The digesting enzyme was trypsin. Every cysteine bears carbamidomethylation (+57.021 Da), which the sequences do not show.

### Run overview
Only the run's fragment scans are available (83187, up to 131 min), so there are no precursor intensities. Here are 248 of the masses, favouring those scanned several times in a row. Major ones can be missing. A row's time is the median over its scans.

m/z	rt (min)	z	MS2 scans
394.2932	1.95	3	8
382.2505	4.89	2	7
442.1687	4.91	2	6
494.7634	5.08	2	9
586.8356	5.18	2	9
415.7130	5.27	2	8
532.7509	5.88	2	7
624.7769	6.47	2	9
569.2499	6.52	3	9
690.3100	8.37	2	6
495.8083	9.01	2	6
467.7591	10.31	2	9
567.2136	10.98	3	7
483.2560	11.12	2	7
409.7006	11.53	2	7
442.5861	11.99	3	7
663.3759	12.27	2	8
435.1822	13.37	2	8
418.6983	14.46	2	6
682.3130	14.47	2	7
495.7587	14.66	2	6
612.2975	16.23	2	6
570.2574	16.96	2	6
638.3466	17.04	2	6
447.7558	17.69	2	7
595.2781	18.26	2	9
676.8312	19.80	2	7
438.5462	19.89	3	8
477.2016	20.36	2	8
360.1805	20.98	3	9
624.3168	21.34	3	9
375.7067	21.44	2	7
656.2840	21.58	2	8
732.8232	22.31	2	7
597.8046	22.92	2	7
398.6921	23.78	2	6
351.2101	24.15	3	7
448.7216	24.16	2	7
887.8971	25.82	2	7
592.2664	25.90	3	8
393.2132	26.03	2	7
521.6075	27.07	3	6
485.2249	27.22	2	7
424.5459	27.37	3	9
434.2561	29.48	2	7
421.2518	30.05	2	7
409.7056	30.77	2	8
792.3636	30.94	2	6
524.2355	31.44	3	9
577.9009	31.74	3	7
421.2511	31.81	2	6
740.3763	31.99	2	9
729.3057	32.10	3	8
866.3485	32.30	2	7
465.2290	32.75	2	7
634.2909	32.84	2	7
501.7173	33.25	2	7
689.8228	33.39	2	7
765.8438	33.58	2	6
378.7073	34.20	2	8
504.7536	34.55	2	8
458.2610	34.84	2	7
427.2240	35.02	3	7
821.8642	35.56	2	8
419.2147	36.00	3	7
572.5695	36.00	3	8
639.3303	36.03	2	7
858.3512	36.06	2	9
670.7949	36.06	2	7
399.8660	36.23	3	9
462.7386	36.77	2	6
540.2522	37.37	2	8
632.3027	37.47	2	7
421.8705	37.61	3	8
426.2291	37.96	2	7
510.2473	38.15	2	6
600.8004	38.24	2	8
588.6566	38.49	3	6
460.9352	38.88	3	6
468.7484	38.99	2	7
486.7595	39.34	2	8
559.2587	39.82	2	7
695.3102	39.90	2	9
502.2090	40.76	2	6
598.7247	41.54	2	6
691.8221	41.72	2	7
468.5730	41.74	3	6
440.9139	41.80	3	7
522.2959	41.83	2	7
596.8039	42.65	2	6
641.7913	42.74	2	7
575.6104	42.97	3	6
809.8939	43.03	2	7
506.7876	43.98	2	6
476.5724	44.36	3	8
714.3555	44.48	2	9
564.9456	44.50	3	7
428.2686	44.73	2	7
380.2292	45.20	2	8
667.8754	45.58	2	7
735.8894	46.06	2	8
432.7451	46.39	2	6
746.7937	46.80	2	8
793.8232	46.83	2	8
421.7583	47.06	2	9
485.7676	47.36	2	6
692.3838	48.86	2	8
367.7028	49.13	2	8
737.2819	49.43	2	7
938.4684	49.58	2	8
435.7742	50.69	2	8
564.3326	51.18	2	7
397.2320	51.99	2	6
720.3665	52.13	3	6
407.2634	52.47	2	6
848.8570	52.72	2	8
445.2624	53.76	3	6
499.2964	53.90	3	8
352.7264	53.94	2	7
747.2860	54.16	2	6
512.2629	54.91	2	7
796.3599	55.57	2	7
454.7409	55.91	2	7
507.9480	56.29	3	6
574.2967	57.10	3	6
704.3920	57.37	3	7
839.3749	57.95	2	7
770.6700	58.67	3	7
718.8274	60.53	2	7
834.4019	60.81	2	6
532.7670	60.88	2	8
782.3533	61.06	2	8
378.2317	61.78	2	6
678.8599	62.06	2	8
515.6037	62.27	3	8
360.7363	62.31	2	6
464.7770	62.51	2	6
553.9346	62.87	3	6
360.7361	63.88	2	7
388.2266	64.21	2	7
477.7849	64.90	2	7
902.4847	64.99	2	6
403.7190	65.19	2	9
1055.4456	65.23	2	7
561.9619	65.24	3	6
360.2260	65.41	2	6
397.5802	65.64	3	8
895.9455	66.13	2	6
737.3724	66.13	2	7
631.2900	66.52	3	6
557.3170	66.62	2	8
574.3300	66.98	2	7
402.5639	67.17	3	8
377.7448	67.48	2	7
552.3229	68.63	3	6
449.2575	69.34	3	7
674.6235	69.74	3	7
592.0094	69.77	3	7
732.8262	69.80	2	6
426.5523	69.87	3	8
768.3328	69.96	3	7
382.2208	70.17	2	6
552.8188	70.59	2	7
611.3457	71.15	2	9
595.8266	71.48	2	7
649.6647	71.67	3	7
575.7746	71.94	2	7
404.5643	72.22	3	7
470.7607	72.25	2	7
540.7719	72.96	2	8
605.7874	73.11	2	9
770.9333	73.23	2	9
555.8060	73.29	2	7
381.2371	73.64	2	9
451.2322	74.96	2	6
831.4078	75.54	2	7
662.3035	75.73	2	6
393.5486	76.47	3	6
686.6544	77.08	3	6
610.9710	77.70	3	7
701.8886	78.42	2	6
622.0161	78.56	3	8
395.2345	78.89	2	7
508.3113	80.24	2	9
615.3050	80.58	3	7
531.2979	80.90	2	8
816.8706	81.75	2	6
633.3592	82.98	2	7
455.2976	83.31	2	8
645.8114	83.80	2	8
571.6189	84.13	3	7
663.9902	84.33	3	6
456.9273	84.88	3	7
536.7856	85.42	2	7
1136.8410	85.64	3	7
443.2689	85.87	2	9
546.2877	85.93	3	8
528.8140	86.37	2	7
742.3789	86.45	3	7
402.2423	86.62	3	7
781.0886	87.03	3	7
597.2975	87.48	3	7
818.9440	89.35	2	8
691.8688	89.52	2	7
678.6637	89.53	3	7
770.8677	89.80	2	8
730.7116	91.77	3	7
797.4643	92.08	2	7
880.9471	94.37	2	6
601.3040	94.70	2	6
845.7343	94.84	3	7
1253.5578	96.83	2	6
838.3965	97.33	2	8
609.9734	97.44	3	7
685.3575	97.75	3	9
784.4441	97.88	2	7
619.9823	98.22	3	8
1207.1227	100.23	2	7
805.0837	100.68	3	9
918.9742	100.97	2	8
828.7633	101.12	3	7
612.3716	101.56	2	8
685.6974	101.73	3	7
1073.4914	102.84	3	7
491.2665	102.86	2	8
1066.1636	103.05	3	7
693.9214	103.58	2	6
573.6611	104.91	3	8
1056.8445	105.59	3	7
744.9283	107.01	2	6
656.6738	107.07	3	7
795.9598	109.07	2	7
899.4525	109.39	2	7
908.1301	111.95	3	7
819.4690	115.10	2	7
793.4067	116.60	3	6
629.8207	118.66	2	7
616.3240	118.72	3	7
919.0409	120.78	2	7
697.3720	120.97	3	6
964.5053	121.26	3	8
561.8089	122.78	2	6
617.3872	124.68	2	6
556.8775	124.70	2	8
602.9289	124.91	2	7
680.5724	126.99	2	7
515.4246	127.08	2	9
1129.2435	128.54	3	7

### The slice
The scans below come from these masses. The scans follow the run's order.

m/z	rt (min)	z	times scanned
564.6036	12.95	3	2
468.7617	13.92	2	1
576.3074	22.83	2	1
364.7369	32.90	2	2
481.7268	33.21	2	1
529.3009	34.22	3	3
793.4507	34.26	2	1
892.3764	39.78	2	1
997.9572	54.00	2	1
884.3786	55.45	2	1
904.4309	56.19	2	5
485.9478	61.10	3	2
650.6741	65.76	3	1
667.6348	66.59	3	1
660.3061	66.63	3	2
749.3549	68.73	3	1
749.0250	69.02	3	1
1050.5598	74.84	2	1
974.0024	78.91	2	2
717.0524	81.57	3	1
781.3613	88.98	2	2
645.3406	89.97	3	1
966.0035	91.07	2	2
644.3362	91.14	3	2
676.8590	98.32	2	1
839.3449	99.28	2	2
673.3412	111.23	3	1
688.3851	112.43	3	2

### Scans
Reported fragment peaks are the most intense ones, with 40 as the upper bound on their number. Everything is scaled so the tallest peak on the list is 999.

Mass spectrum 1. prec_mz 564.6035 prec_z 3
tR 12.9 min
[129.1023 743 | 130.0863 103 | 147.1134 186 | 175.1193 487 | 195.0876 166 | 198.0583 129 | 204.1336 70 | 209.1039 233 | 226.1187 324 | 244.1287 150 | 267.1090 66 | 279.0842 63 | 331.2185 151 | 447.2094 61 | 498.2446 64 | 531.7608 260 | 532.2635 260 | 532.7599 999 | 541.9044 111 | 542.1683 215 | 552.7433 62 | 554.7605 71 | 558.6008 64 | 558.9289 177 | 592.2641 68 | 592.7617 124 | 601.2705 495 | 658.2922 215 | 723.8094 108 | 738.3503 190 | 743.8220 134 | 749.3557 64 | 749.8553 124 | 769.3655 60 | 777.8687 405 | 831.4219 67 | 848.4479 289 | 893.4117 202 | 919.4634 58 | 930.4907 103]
Assignments: y1 at 175.1193; y7 at 893.4117; y7++ at 447.2094; y14++ at 749.3557; y15++ at 777.8687; b2 at 195.0876; p-H2O+++ at 558.6008; p-NH3+++ at 558.9289
Putative IDs:
#1 HGGGAFSGKDCTKVDR (prob. 90%)

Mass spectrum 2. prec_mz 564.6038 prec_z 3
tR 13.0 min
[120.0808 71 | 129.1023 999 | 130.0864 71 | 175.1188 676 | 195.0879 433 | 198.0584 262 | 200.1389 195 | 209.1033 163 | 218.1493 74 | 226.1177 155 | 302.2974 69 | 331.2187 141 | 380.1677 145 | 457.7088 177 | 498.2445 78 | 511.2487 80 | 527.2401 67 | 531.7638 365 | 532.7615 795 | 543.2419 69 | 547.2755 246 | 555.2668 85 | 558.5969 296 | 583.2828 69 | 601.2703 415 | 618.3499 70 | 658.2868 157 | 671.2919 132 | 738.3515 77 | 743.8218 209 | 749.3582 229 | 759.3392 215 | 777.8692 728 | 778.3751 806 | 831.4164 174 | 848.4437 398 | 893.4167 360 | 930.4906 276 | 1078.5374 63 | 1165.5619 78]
The same precursor as scan 1 and at about the same time. Recurring here: that scan's b2, y1, y7, y14++ and y15++.
Assignments: y1 at 175.1188; y5 at 618.3499; y6 at 778.3751; y7 at 893.4167; y8++ at 511.2487; y9 at 1078.5374; y10 at 1165.5619; y10++ at 583.2828; y14++ at 749.3582; y15++ at 777.8692; b2 at 195.0879; b5 at 380.1677; b6 at 527.2401; b8 at 671.2919; b10++ at 457.7088; b15++ at 759.3392; p-H2O+++ at 558.5969; imm F at 120.0808
Putative IDs:
#1 HGGGAFSGKDCTKVDR (prob. 99%)

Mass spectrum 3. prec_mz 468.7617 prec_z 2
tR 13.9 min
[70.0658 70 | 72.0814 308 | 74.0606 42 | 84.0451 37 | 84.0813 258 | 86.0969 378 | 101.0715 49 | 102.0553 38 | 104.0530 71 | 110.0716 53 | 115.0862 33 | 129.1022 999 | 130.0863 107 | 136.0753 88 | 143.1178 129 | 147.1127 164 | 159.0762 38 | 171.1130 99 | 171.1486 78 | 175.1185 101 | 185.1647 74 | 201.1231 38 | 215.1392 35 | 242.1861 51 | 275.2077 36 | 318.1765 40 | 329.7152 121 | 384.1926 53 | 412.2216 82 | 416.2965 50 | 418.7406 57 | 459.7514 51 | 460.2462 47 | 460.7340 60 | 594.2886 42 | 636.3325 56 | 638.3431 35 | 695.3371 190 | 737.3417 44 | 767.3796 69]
Assignments: y1 at 147.1127; y3 at 318.1765; y5 at 594.2886; y6 at 695.3371; y7++ at 412.2216; b2 at 242.1861; y1-H2O at 129.1022; y1-NH3 at 130.0863; p-H2O++ at 459.7514; p-NH3++ at 460.2462; imm T at 74.0606; imm E-H2O at 84.0451; imm K-NH3 at 84.0813; imm L/I at 86.0969; imm E at 102.0553
Putative IDs:
#1 IKTFENGK (prob. 80%)
#2 KLTFENGK (prob. 5%)
More than one sequence is compatible with the scan.

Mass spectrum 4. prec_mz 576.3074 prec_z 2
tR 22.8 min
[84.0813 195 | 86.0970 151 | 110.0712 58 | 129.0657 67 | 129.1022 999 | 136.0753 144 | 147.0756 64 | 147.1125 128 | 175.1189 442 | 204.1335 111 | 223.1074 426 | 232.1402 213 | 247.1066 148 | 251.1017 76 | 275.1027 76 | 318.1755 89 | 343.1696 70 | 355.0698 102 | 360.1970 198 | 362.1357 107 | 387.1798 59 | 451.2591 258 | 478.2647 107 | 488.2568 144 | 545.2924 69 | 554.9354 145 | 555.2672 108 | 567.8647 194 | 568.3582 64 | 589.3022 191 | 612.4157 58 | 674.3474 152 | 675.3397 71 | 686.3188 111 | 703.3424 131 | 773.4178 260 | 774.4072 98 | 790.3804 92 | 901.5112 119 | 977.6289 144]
Assignments: y1 at 147.1125; y2 at 204.1335; y3 at 318.1755; y6 at 674.3474; y7 at 773.4178; y8 at 901.5112; y8++ at 451.2591; b2 at 251.1017; b4 at 478.2647; y1-H2O at 129.1022; b5-H2O at 589.3022; b6-H2O at 703.3424; a2 at 223.1074; imm K-NH3 at 84.0813; imm L/I at 86.0970; imm Y at 136.0753
Putative IDs:
#1 SYKVENLNGK (prob. 90%)

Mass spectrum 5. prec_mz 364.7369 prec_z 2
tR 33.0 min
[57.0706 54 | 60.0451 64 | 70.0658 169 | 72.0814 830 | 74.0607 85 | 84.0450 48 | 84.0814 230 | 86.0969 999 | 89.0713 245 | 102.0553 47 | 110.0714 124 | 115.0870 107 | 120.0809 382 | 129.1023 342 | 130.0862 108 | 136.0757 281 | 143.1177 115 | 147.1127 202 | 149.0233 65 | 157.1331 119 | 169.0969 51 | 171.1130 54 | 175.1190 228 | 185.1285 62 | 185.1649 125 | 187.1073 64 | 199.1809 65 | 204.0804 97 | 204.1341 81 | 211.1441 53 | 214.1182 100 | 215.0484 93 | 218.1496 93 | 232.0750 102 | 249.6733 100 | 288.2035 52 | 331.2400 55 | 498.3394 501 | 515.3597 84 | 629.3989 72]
Assignments: y1 at 147.1127; y2 at 204.1341; y5 at 515.3597; y6 at 629.3989; b2 at 214.1182; y1-H2O at 129.1023; y1-NH3 at 130.0862; y2-NH3 at 187.1073; imm V at 72.0814; imm K-NH3 at 84.0814; imm L/I at 86.0969
Putative IDs:
#1 VNVVIGK (prob. 60%)
#2 something unlisted (prob. 40%)

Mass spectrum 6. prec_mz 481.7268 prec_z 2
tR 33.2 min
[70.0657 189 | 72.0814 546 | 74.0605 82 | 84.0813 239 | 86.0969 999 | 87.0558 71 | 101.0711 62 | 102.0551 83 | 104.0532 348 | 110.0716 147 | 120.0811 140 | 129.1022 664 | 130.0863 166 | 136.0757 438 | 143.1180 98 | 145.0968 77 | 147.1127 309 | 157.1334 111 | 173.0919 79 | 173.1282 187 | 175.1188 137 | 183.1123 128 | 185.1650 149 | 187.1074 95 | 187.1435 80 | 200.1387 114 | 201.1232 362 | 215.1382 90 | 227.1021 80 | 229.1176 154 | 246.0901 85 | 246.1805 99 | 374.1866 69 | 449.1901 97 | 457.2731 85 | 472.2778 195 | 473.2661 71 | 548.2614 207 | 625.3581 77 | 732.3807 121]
Assignments: y1 at 147.1127; y2 at 246.1805; y4 at 472.2778; b2 at 246.0901; y1-H2O at 129.1022; y1-NH3 at 130.0863; imm P at 70.0657; imm V at 72.0814; imm K-NH3 at 84.0813; imm N at 87.0558; imm E at 102.0551; imm M at 104.0532
Putative IDs:
#1 MNNMPEVK (prob. 98%)

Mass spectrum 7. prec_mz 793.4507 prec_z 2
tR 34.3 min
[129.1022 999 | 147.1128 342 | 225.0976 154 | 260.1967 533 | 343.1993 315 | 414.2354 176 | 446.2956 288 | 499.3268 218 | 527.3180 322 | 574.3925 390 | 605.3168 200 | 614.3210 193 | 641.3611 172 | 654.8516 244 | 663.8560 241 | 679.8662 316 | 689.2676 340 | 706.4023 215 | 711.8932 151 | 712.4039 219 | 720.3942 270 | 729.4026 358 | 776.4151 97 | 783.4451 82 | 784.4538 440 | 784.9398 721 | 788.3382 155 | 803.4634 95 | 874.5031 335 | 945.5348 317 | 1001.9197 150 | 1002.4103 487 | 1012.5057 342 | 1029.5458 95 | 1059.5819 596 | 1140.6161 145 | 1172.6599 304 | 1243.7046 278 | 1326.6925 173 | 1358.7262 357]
Assignments: y1 at 147.1128; y2 at 260.1967; y4 at 446.2956; y5 at 574.3925; y7 at 803.4634; y8 at 874.5031; y9 at 945.5348; y10 at 1059.5819; y11 at 1172.6599; y12 at 1243.7046; y13 at 1358.7262; y13++ at 679.8662; y14++ at 729.4026; b3 at 343.1993; b4 at 414.2354; b5 at 527.3180; b6 at 641.3611; b7 at 712.4039; b8 at 783.4451; b10 at 1012.5057; b11 at 1140.6161; b12++ at 614.3210; b13 at 1326.6925; b13++ at 663.8560; b14++ at 720.3942; y1-H2O at 129.1022; b12-H2O++ at 605.3168; b13-H2O++ at 654.8516; b14-NH3++ at 711.8932; a5 at 499.3268; p-H2O++ at 784.4538; p-NH3++ at 784.9398
Putative IDs:
#1 KVDALNAANDKSVIK (prob. 99%)

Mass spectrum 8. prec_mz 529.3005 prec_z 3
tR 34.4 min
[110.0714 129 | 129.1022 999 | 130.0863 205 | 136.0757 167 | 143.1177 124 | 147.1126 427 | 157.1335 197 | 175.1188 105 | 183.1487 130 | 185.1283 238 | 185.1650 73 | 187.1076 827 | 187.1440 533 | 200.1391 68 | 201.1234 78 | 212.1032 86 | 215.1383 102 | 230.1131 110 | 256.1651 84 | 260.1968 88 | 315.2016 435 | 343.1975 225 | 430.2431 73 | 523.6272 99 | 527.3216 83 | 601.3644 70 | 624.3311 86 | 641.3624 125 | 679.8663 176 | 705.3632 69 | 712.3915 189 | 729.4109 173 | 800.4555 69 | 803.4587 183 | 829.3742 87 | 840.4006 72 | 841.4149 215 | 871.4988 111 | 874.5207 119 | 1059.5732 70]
The same neutral mass as scan 7, in a different charge state and at about the same time. The peaks in common include scan 7's b6, b7, y1, y2, y7, y10, y13++ and y14++.
Assignments: y1 at 147.1126; y2 at 260.1968; y7 at 803.4587; y10 at 1059.5732; y13++ at 679.8663; y14++ at 729.4109; b3 at 343.1975; b5 at 527.3216; b6 at 641.3624; b7 at 712.3915; y1-H2O at 129.1022; y1-NH3 at 130.0863; y4-NH3++ at 215.1383; b6-NH3 at 624.3311; a3 at 315.2016; p-NH3+++ at 523.6272
Putative IDs:
#1 KVDALNAANDKSVIK (prob. 99%)

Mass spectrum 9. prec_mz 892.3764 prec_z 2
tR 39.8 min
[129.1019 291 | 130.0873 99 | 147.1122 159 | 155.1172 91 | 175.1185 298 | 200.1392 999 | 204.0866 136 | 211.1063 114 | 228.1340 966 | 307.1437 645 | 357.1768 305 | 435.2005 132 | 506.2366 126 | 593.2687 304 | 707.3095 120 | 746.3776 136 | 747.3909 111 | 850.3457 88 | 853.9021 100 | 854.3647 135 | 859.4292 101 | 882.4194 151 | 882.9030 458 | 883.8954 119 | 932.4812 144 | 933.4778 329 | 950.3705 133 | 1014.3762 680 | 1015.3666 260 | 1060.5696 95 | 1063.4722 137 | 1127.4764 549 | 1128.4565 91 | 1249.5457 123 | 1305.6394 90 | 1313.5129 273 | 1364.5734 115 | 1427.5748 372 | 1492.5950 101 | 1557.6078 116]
Assignments: y1 at 147.1122; y2 at 307.1437; y3 at 435.2005; y4 at 506.2366; y5 at 593.2687; y6 at 707.3095; y8 at 1014.3762; y9 at 1127.4764; y11 at 1313.5129; y12 at 1427.5748; b2 at 228.1340; b3 at 357.1768; y1-H2O at 129.1019; y1-NH3 at 130.0873; b2-NH3 at 211.1063; a2 at 200.1392
Putative IDs:
#1 NLENGELCM[+15.9949]NSAQCK (prob. 99%)

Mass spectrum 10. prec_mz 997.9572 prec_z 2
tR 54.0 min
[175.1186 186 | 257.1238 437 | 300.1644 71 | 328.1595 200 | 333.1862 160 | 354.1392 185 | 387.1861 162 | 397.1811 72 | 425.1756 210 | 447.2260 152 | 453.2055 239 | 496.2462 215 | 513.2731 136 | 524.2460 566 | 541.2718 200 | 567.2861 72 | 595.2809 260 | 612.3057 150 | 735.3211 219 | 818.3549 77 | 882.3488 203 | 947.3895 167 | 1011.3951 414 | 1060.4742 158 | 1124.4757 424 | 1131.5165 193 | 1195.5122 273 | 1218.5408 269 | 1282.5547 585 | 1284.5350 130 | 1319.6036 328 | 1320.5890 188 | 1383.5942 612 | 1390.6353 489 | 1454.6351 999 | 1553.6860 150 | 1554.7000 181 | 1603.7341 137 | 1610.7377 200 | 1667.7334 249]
Assignments: y1 at 175.1186; y3 at 333.1862; y4 at 447.2260; y6 at 735.3211; y7 at 882.3488; y8 at 1011.3951; y9 at 1124.4757; y10 at 1195.5122; y11 at 1282.5547; y12 at 1383.5942; y13 at 1454.6351; y14 at 1553.6860; y15 at 1610.7377; y16 at 1667.7334; b3 at 257.1238; b4 at 328.1595; b7 at 541.2718; b8 at 612.3057; y7-CH4SO at 818.3549; y8-CH4SO at 947.3895; y9-CH4SO at 1060.4742; y10-CH4SO at 1131.5165; y11-CH4SO at 1218.5408; y12-CH4SO at 1319.6036; y13-CH4SO at 1390.6353; y16-CH4SO at 1603.7341; b6-NH3 at 425.1756; b7-NH3 at 524.2460; b8-NH3 at 595.2809; a4 at 300.1644; a7 at 513.2731; y14 13C at 1554.7000
Putative IDs:
#1 AANAGGVATSALEM[+15.9949]CQNSAR (prob. 99%)

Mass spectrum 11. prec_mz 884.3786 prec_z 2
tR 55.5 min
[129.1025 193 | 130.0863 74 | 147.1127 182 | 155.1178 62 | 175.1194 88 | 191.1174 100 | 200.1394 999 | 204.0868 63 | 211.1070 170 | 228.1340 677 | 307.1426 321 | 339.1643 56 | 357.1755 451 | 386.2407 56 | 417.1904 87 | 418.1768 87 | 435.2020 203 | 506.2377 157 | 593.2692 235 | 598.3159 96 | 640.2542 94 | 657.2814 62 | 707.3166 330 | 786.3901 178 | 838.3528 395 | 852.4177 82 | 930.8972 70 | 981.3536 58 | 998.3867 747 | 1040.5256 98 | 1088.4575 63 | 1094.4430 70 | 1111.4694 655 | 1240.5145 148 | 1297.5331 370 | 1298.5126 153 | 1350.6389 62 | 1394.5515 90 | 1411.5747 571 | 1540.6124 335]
Relative to scan 9, the neutral mass is about 16.00 Da lighter. Recurring here: scan 9's b2, b3, y1, y2, y3, y4, y5 and y6. Moved by the same mass: that scan's y8 to 998.3867, y9 to 1111.4694, y11 to 1297.5331, y12 to 1411.5747.
Assignments: y1 at 147.1127; y2 at 307.1426; y3 at 435.2020; y4 at 506.2377; y5 at 593.2692; y6 at 707.3166; y7 at 838.3528; y8 at 998.3867; y9 at 1111.4694; y10 at 1240.5145; y11 at 1297.5331; y12 at 1411.5747; y13 at 1540.6124; b2 at 228.1340; b3 at 357.1755; b6 at 657.2814; y1-H2O at 129.1025; y1-NH3 at 130.0863; y3-H2O at 417.1904; y3-NH3 at 418.1768; y8-NH3 at 981.3536; y9-NH3 at 1094.4430; y12-NH3 at 1394.5515; b2-NH3 at 211.1070; b3-H2O at 339.1643; b6-NH3 at 640.2542; a2 at 200.1394
Putative IDs:
#1 NLENGELCMNSAQCK (prob. 99%)

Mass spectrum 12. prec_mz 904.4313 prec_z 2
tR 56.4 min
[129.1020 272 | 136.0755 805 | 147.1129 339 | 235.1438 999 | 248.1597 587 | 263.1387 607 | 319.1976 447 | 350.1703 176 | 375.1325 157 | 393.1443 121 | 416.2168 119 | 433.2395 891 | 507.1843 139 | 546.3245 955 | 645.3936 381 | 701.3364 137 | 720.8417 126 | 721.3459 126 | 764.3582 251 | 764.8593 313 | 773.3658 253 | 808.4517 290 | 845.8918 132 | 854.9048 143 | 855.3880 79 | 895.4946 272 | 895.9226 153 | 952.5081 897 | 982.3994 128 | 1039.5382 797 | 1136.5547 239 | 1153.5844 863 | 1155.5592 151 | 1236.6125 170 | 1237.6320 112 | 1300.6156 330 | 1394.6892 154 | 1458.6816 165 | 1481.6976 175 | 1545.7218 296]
Assignments: y1 at 147.1129; y2 at 248.1597; y3 at 319.1976; y4 at 433.2395; y5 at 546.3245; y6 at 645.3936; y7 at 808.4517; y8 at 895.4946; y9 at 952.5081; y10 at 1039.5382; y11 at 1153.5844; y12 at 1300.6156; y13++ at 701.3364; y14 at 1458.6816; y15 at 1545.7218; y15++ at 773.3658; y16++ at 854.9048; b2 at 263.1387; b3 at 350.1703; y1-H2O at 129.1020; y4-NH3 at 416.2168; y11-NH3 at 1136.5547; y12-CH4SO at 1236.6125; y14-CH4SO at 1394.6892; y14-H2O++ at 720.8417; y15-H2O++ at 764.3582; y15-NH3++ at 764.8593; y16-H2O++ at 845.8918; b10-H2O at 982.3994; a2 at 235.1438; p-NH3++ at 895.9226; int. SGTM[+15.9949] at 393.1443; imm Y at 136.0755; y14-H2O++ 13C at 721.3459
Putative IDs:
#1 VYSGTM[+15.9949]NSGSYVLNATK (prob. 99%)

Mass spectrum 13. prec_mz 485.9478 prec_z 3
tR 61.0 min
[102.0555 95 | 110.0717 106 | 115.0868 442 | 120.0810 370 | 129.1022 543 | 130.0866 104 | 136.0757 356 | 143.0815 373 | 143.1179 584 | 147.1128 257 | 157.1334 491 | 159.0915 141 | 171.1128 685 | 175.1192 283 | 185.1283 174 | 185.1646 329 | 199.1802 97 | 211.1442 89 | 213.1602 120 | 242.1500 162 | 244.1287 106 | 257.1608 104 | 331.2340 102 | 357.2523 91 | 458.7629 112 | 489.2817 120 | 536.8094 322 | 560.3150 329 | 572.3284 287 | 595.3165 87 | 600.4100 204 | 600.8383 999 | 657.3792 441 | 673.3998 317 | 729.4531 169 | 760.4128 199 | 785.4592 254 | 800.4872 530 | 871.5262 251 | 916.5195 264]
Assignments: y1 at 175.1192; y4 at 489.2817; y5 at 560.3150; y6 at 673.3998; y8 at 916.5195; y8++ at 458.7629; y10++ at 536.8094; y11++ at 572.3284; y12++ at 600.8383; y13++ at 657.3792; b2 at 143.0815; y2-NH3 at 257.1608; a2 at 115.0868; int. ALG at 242.1500
Putative IDs:
#1 AALGAGVDKLANTVR (prob. 99%)

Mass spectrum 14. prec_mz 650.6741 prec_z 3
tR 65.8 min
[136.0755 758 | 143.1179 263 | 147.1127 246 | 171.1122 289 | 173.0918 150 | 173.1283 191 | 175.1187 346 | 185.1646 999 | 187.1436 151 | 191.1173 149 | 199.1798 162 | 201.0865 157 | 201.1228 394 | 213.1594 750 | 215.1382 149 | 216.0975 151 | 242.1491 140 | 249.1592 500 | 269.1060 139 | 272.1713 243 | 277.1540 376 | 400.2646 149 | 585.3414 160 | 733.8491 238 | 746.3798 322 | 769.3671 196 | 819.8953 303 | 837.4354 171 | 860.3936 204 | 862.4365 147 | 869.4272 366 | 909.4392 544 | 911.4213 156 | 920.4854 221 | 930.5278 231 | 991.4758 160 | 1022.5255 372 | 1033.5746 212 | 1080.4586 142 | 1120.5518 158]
Assignments: y1 at 175.1187; y2 at 272.1713; y3 at 400.2646; y7 at 862.4365; y8 at 991.4758; y12++ at 733.8491; y13++ at 769.3671; y14++ at 819.8953; y15++ at 869.4272; b2 at 213.1594; a2 at 185.1646
Putative IDs:
#1 IVVTATNM[+15.9949]LETMTEKPR (prob. 95%)
#2 IVVTATNMLETM[+15.9949]TEKPR (prob. 5%)
Too few site-determining ions to place the modification firmly.

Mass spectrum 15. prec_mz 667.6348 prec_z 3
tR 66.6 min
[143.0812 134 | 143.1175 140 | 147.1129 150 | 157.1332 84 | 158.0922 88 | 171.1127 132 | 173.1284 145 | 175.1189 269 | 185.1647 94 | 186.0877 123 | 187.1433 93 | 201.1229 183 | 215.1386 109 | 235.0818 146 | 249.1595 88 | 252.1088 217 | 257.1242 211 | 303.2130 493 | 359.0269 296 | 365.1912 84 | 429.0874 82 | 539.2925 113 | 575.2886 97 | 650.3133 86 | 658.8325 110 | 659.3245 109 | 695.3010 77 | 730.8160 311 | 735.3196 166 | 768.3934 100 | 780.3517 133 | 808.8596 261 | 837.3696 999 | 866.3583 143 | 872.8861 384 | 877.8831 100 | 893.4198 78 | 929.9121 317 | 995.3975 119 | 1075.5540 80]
Assignments: none
Putative IDs: unassigned

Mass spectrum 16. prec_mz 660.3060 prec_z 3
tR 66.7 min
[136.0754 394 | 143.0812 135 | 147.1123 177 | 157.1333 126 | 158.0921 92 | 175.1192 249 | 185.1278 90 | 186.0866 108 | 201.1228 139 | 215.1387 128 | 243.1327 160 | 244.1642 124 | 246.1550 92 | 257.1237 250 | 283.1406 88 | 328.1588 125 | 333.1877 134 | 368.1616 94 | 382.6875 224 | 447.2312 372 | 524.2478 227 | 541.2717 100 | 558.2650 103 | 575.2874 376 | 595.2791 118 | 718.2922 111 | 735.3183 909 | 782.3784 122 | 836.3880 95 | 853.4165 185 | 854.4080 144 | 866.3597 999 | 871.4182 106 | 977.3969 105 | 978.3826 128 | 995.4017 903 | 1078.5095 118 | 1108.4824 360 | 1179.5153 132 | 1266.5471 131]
Against scan 10, this peptide measures about 16.00 Da lighter. Recurring here: that scan's b3, b4, b7, y1, y3, y4 and y6. Shifted by that mass: that scan's y7 to 866.3597, y8 to 995.4017, y9 to 1108.4824, y10 to 1179.5153, y11 to 1266.5471.
Assignments: y1 at 175.1192; y2 at 246.1550; y3 at 333.1877; y4 at 447.2312; y5 at 575.2874; y6 at 735.3183; y6++ at 368.1616; y7 at 866.3597; y8 at 995.4017; y9 at 1108.4824; y10 at 1179.5153; y11 at 1266.5471; b2 at 143.0812; b3 at 257.1237; b4 at 328.1588; b7 at 541.2717; b11 at 871.4182; y1-NH3 at 158.0921; y5-NH3 at 558.2650; y6-NH3 at 718.2922; y8-H2O at 977.3969; y8-NH3 at 978.3826; b7-NH3 at 524.2478; b8-NH3 at 595.2791; b10-H2O at 782.3784; b11-H2O at 853.4165; b11-NH3 at 854.4080; int. AL-CO at 157.1333; int. AL at 185.1278; int. AN at 186.0866; int. LE-CO at 215.1387; int. LE at 243.1327
Putative IDs:
#1 AANAGGVATSALEMCQNSAR (prob. 99%)

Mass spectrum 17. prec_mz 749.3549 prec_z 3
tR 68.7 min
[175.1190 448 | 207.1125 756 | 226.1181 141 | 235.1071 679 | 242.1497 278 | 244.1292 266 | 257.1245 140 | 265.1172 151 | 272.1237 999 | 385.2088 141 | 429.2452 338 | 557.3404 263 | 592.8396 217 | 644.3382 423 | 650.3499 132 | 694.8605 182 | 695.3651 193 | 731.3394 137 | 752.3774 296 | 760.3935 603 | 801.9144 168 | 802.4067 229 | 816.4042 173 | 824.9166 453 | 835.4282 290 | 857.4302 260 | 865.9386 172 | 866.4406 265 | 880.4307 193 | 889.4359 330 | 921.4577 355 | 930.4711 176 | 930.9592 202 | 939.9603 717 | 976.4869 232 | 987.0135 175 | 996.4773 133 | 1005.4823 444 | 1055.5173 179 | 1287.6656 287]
Assignments: y1 at 175.1190; y10++ at 592.8396; y11++ at 650.3499; y13++ at 760.3935; y14++ at 824.9166; y15++ at 889.4359; y16++ at 939.9603; y17++ at 1005.4823; b2 at 235.1071; y14-NH3++ at 816.4042; y15-H2O++ at 880.4307; y16-H2O++ at 930.9592; y17-H2O++ at 996.4773; a2 at 207.1125
Putative IDs:
#1 AYMTEEGYDEVMGARPLRR isolated at M+2 (prob. 90%)

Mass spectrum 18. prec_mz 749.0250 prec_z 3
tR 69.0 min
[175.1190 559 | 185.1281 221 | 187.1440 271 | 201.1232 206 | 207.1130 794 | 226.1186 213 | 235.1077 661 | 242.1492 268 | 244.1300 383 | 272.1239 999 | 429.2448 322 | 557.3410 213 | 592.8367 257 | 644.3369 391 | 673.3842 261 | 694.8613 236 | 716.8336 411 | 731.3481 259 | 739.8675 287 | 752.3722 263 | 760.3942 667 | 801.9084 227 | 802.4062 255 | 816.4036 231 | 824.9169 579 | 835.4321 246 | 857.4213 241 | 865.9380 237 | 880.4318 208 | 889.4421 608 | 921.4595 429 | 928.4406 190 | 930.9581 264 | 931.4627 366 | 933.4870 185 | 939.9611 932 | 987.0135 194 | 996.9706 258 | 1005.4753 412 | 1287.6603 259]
Assignments: y1 at 175.1190; y10++ at 592.8367; y13++ at 760.3942; y14++ at 824.9169; y15++ at 889.4421; y16++ at 939.9611; y17++ at 1005.4753; b2 at 235.1077; y14-NH3++ at 816.4036; y15-H2O++ at 880.4318; y16-H2O++ at 930.9581; y17-NH3++ at 996.9706; a2 at 207.1130; y16-H2O++ 13C at 931.4627
Putative IDs:
#1 AYMTEEGYDEVMGARPLRR isolated at M+1 (prob. 90%)

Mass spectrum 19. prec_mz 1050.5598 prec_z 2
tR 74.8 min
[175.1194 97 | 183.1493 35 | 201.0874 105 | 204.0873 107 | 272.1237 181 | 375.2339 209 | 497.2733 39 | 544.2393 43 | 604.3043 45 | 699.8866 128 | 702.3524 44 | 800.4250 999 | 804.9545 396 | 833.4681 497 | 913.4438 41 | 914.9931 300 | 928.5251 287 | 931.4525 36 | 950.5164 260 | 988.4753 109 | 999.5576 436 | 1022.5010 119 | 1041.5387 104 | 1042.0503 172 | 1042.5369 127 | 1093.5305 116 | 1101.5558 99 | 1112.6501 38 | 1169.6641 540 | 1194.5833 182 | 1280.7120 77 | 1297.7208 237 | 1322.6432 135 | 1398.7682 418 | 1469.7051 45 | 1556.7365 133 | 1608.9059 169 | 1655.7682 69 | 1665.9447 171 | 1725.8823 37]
Assignments: none
Putative IDs: no confident match

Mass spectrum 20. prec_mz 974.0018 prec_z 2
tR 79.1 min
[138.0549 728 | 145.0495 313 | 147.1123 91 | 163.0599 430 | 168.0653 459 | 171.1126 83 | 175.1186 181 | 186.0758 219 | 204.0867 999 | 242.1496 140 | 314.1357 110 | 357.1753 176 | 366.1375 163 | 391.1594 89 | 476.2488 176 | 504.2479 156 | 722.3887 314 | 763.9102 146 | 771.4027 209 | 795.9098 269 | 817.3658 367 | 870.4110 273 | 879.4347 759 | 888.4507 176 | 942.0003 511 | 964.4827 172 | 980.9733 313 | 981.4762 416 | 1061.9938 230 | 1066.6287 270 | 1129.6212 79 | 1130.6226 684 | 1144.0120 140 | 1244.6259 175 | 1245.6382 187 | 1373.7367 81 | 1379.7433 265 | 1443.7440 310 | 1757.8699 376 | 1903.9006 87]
Assignments: y1 at 147.1123; y10 at 1130.6226; y11 at 1245.6382; y13 at 1443.7440; y14++ at 795.9098; b2 at 171.1126; b3 at 242.1496; b4 at 357.1753; b5 at 504.2479; b8 at 817.3658; y8-NH3 at 888.4507; y10-CH4SO at 1066.6287; y13-CH4SO at 1379.7433; y14-CH4SO++ at 763.9102; a5 at 476.2488; p-CH4SO++ at 942.0003; int. PTD at 314.1357; int. GADF at 391.1594
Putative IDs:
#1 IGADFPTDPKEQLM[+15.9949]GAIK (prob. 90%)

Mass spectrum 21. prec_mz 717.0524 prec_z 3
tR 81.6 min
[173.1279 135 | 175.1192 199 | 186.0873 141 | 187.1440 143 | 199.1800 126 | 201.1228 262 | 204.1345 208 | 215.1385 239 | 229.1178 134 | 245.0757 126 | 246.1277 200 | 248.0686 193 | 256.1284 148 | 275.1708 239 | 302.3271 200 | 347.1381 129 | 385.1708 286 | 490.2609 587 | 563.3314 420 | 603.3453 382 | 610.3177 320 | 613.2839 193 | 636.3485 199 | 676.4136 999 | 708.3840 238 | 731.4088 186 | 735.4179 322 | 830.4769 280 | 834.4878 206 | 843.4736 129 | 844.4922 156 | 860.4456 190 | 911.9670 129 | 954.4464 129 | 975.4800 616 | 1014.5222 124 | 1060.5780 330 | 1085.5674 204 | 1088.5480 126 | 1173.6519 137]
Assignments: y2 at 204.1345; y3 at 275.1708; y5 at 490.2609; y6 at 603.3453; y7 at 731.4088; y8 at 860.4456; y9 at 975.4800; y10 at 1088.5480; b5 at 563.3314; b6 at 676.4136; b8 at 844.4922; b10 at 1060.5780; b11 at 1173.6519; int. IS-CO at 173.1279; int. IS at 201.1228; int. DL at 229.1178; int. DE at 245.0757; int. PATD at 385.1708; int. PATDLD at 613.2839
Putative IDs:
#1 LAQHLIPATDLDEQISQAGK isolated at M+1 (prob. 99%)

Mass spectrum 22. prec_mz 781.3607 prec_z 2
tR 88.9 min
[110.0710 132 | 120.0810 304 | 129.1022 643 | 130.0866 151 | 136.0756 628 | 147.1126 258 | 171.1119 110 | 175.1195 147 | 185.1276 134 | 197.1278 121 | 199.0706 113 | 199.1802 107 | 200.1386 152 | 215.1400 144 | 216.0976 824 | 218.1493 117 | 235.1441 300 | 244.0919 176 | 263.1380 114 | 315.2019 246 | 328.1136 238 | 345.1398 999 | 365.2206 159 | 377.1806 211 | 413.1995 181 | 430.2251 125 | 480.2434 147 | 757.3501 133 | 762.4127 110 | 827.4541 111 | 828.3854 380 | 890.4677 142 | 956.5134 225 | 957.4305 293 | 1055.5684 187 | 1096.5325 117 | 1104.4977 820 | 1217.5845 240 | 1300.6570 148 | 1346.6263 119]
Assignments: y1 at 147.1126; y2 at 218.1493; y3 at 365.2206; y4 at 480.2434; y6 at 757.3501; y7 at 828.3854; y8 at 957.4305; y9 at 1104.4977; y10 at 1217.5845; y11 at 1346.6263; b2 at 216.0976; b3 at 345.1398; y1-H2O at 129.1022; y1-NH3 at 130.0866; y2-H2O at 200.1386; b2-NH3 at 199.0706; b3-NH3 at 328.1136; int. NE at 244.0919; imm F at 120.0810; imm Y at 136.0756
Putative IDs:
#1 TNEIFEANYDFAK (prob. 99%)
Probably co-isolated: YVNMVENGILDPAK, charge 2, m/z 781.90; its peaks: b2 at 263.1380; y3 at 315.2019; b3 at 377.1806; y10 at 1055.5684; y12 at 1300.6570

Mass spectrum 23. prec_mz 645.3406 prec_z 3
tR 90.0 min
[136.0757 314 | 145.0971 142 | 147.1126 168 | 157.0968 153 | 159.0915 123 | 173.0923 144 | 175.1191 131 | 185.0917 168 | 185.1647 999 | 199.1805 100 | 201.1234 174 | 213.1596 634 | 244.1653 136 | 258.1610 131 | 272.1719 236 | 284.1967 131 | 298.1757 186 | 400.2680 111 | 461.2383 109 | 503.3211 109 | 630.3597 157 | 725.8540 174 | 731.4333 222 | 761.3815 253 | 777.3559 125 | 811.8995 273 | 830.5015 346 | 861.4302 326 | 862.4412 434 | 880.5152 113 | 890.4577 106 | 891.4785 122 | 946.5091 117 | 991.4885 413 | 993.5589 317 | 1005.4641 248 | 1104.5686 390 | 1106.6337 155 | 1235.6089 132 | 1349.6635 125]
Against scan 14, this peptide measures about 16.00 Da lighter. Recurring here: scan 14's b2, y1, y2, y3, y7 and y8. Shifted by that mass, divided by the ion's charge: scan 14's y12++ to 725.8540, y13++ to 761.3815, y14++ to 811.8995, y15++ to 861.4302.
Assignments: y1 at 175.1191; y2 at 272.1719; y3 at 400.2680; y5 at 630.3597; y7 at 862.4412; y8 at 991.4885; y9 at 1104.5686; y10 at 1235.6089; y11 at 1349.6635; y12++ at 725.8540; y13++ at 761.3815; y14++ at 811.8995; y15++ at 861.4302; b2 at 213.1596; a2 at 185.1647; int. TA-CO at 145.0971; int. TA at 173.0923; int. VT at 201.1234
Putative IDs:
#1 IVVTATNMLETMTEKPR (prob. 99%)

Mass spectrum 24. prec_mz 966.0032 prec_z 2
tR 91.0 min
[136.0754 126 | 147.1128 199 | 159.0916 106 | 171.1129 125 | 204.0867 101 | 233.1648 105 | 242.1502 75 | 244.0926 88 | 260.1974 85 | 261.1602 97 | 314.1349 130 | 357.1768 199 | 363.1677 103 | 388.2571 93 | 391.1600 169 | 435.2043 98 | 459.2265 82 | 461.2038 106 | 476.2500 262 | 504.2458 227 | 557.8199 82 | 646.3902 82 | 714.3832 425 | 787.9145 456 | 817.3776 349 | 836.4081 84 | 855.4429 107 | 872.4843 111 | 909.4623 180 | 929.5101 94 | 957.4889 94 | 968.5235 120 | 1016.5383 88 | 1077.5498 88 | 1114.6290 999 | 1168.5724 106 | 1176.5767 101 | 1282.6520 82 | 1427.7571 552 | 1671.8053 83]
Compared with scan 20, this peptide measures about 16.00 Da lighter. Recurring here: that scan's b2, b3, b4, b5, b8 and y1. Moved by the same mass, divided by the ion's charge: scan 20's y10 to 1114.6290, y13 to 1427.7571, y14++ to 787.9145.
Assignments: y1 at 147.1128; y2 at 260.1974; y4 at 388.2571; y10 at 1114.6290; y10++ at 557.8199; y13 at 1427.7571; y13++ at 714.3832; y14++ at 787.9145; y17++ at 909.4623; b2 at 171.1129; b3 at 242.1502; b4 at 357.1768; b5 at 504.2458; b8 at 817.3776; b16 at 1671.8053; b16++ at 836.4081; a5 at 476.2500; p-NH3++ at 957.4889; int. GAD at 244.0926; int. PTD at 314.1349; int. GADF at 391.1600; int. DFPT at 461.2038
Putative IDs:
#1 IGADFPTDPKEQLMGAIK (prob. 99%)

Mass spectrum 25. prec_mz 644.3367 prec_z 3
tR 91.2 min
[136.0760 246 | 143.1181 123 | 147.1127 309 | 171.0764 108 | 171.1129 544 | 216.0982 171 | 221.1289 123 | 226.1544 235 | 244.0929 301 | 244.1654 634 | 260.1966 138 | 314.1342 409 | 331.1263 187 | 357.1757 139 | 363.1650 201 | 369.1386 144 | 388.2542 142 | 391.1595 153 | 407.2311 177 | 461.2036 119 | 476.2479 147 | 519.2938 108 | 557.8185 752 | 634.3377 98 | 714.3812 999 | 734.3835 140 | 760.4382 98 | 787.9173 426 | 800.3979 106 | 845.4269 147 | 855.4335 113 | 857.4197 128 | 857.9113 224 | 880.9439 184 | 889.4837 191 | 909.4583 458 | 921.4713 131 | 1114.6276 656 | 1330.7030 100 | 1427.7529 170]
The same neutral mass as scan 24, in a different charge state and at about the same time. Shared peaks include that scan's y2, y4, y10, y10++, y13, y13++, y14++ and y17++.
Assignments: y1 at 147.1127; y2 at 260.1966; y4 at 388.2542; y5 at 519.2938; y7 at 760.4382; y8 at 889.4837; y10 at 1114.6276; y10++ at 557.8185; y12 at 1330.7030; y13 at 1427.7529; y13++ at 714.3812; y14++ at 787.9173; y15++ at 845.4269; y16++ at 880.9439; y17++ at 909.4583; b2 at 171.1129; b4 at 357.1757; a2 at 143.1181; int. PK at 226.1544; int. GAD at 244.0929; int. PTD at 314.1342; int. GADF at 391.1595; int. DFPT at 461.2036
Putative IDs:
#1 IGADFPTDPKEQLMGAIK (prob. 99%)

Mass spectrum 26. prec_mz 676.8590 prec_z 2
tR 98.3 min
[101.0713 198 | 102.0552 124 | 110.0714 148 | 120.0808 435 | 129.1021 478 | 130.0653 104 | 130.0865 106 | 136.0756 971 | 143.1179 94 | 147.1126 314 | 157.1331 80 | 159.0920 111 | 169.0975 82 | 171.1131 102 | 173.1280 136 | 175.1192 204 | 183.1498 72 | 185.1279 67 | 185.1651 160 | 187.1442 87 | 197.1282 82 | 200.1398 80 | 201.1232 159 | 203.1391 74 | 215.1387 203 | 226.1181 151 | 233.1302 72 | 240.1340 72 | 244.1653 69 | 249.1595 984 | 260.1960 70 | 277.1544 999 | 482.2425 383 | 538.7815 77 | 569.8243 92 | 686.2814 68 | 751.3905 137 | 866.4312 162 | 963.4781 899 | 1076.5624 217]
Assignments: y1 at 147.1126; y2 at 260.1960; y6 at 751.3905; y7 at 866.4312; y8 at 963.4781; y8++ at 482.2425; y9 at 1076.5624; y9++ at 538.7815; b2 at 277.1544; y1-H2O at 129.1021; y1-NH3 at 130.0865; a2 at 249.1595; int. TI-CO at 187.1442; int. TI-H2O at 197.1282; int. TI at 215.1387; imm E at 102.0552; imm F at 120.0808; imm Y at 136.0756
Putative IDs:
#1 YLLPDNFETIK (prob. 99%)

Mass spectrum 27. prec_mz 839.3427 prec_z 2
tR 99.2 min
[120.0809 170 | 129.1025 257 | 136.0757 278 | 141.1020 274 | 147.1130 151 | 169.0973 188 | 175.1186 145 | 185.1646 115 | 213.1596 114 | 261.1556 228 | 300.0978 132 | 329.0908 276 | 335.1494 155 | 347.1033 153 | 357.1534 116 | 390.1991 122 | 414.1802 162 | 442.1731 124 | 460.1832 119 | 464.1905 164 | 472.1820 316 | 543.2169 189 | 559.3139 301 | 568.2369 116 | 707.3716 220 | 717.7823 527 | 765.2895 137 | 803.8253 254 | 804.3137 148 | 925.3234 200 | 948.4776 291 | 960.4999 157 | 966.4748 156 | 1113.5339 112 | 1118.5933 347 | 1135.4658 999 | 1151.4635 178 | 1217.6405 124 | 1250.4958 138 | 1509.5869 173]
Assignments: y1 at 175.1186; y2 at 335.1494; y3 at 464.1905; y5 at 765.2895; y6 at 925.3234; y8 at 1135.4658; y8++ at 568.2369; y9 at 1250.4958; y11 at 1509.5869; y12++ at 803.8253; b2 at 169.0973; b5 at 543.2169; y10-H2O++ at 717.7823; a2 at 141.1020; int. PGW[+15.9949] at 357.1534; int. PGW[+15.9949]D at 472.1820
Putative IDs:
#1 APGW[+15.9949]DPLCWDECR (prob. 75%)
#2 something unlisted (prob. 25%)

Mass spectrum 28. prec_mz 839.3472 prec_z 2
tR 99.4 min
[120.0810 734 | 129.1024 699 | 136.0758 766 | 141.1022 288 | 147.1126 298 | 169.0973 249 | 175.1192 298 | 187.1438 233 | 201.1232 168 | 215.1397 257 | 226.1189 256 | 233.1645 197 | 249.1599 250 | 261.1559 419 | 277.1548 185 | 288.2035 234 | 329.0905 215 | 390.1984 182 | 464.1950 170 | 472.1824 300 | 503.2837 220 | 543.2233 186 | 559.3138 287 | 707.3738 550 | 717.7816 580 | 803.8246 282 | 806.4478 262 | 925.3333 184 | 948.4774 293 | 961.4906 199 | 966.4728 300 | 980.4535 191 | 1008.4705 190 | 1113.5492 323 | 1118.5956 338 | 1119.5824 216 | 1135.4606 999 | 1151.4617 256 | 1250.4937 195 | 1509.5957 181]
Assignments: y1 at 175.1192; y3 at 464.1950; y6 at 925.3333; y8 at 1135.4606; y9 at 1250.4937; y11 at 1509.5957; y12++ at 803.8246; b2 at 169.0973; b3 at 226.1189; b5 at 543.2233; y10-H2O++ at 717.7816; a2 at 141.1022; int. PGW[+15.9949]D at 472.1824
Putative IDs:
#1 APGW[+15.9949]DPLCWDECR (prob. 90%)

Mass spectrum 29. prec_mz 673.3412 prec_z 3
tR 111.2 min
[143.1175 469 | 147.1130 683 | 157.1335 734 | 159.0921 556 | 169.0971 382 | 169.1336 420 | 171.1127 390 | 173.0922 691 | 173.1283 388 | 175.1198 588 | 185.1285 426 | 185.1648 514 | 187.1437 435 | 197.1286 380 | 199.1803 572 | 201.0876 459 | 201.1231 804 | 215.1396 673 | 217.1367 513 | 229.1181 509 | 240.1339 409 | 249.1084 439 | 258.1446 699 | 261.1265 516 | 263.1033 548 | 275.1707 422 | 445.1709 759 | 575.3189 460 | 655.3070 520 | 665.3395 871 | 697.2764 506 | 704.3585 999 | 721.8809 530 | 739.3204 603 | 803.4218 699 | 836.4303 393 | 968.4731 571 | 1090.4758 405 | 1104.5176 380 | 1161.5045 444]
Assignments: y1 at 147.1130; y2 at 275.1707; y6 at 739.3204; y8 at 968.4731; y11++ at 665.3395; y12++ at 721.8809; b2 at 201.0876; y2-NH3 at 258.1446; b4-H2O at 445.1709; a2 at 173.0922
Putative IDs:
#1 EAFDLITFLTKGEYDQK (prob. 90%)
Probably co-isolated: AADFVQGLIDDAVEQGATAK, charge 3, m/z 673.67; its peaks: y6 at 575.3189; y7 at 704.3585; y8 at 803.4218; y11 at 1104.5176

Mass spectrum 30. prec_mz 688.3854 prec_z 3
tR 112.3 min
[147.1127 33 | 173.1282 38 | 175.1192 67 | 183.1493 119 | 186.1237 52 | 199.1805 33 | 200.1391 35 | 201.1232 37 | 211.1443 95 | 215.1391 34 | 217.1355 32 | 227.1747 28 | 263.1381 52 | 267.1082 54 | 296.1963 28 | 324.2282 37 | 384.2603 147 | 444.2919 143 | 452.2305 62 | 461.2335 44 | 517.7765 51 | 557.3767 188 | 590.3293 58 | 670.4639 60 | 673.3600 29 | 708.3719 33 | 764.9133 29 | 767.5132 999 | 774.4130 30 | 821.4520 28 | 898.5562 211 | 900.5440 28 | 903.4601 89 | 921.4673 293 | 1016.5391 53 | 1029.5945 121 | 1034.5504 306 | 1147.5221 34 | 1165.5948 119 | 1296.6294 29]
Assignments: y1 at 175.1192; y4 at 444.2919; y5 at 557.3767; y6 at 670.4639; y7 at 767.5132; y7++ at 384.2603; y8 at 898.5562; y9 at 1029.5945; b2 at 267.1082; b5 at 590.3293; b8 at 921.4673; b8++ at 461.2335; b9 at 1034.5504; b9++ at 517.7765; b10 at 1165.5948; b11 at 1296.6294; b6-H2O at 673.3600; b7-H2O at 774.4130; b8-H2O at 903.4601; b8-H2O++ at 452.2305; b9-H2O at 1016.5391; int. PL-CO at 183.1493; int. LI-CO at 199.1805; int. PL at 211.1443; int. IT at 215.1391; int. LI at 227.1747; int. PLI at 324.2282
Putative IDs:
#1 EHPLITTELMMPILGIVR (prob. 99%)

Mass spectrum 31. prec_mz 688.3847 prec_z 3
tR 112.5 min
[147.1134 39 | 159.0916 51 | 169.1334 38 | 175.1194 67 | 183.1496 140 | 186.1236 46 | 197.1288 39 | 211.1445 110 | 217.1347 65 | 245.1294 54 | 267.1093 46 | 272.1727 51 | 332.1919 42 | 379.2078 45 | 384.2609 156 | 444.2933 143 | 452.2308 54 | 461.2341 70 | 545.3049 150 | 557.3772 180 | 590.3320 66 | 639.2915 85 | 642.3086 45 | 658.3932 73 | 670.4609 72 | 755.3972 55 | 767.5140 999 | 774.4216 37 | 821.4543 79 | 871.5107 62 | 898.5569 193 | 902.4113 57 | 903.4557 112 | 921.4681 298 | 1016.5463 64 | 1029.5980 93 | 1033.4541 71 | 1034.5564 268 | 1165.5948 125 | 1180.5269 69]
The same precursor as scan 30 and at about the same time. The peaks in common include that scan's y1, y4, y5, y6, y7, y7++, y8 and y9.
Assignments: y1 at 175.1194; y4 at 444.2933; y5 at 557.3772; y6 at 670.4609; y7 at 767.5140; y7++ at 384.2609; y8 at 898.5569; y9 at 1029.5980; b2 at 267.1093; b5 at 590.3320; b8 at 921.4681; b8++ at 461.2341; b9 at 1034.5564; b10 at 1165.5948; b7-H2O at 774.4216; b8-H2O at 903.4557; b8-H2O++ at 452.2308; b9-H2O at 1016.5463; int. PL-CO at 183.1496; int. PL at 211.1445
Putative IDs:
#1 EHPLITTELMMPILGIVR (prob. 99%)

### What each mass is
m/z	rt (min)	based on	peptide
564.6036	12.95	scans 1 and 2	HGGGAFSGKDCTKVDR
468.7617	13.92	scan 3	IKTFENGK (uncertain)
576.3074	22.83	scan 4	SYKVENLNGK
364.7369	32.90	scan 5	VNVVIGK (uncertain)
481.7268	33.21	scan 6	MNNMPEVK
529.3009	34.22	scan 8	KVDALNAANDKSVIK
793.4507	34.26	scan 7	KVDALNAANDKSVIK
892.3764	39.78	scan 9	NLENGELCM[+15.9949]NSAQCK
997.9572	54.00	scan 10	AANAGGVATSALEM[+15.9949]CQNSAR
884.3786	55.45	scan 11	NLENGELCMNSAQCK
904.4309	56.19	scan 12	VYSGTM[+15.9949]NSGSYVLNATK
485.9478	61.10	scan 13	AALGAGVDKLANTVR
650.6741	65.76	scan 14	IVVTATNM[+15.9949]LETMTEKPR (site uncertain)
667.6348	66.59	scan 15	unassigned
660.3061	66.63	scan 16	AANAGGVATSALEMCQNSAR
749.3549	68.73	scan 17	AYMTEEGYDEVMGARPLRR isolated at M+2
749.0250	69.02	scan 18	AYMTEEGYDEVMGARPLRR isolated at M+1
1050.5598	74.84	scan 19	unassigned
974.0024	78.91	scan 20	IGADFPTDPKEQLM[+15.9949]GAIK
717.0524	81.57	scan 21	LAQHLIPATDLDEQISQAGK isolated at M+1
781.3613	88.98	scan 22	TNEIFEANYDFAK
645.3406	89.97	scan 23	IVVTATNMLETMTEKPR
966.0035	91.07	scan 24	IGADFPTDPKEQLMGAIK
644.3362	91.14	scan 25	IGADFPTDPKEQLMGAIK
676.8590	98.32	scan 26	YLLPDNFETIK
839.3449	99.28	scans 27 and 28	APGW[+15.9949]DPLCWDECR
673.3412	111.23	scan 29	EAFDLITFLTKGEYDQK
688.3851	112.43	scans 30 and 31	EHPLITTELMMPILGIVR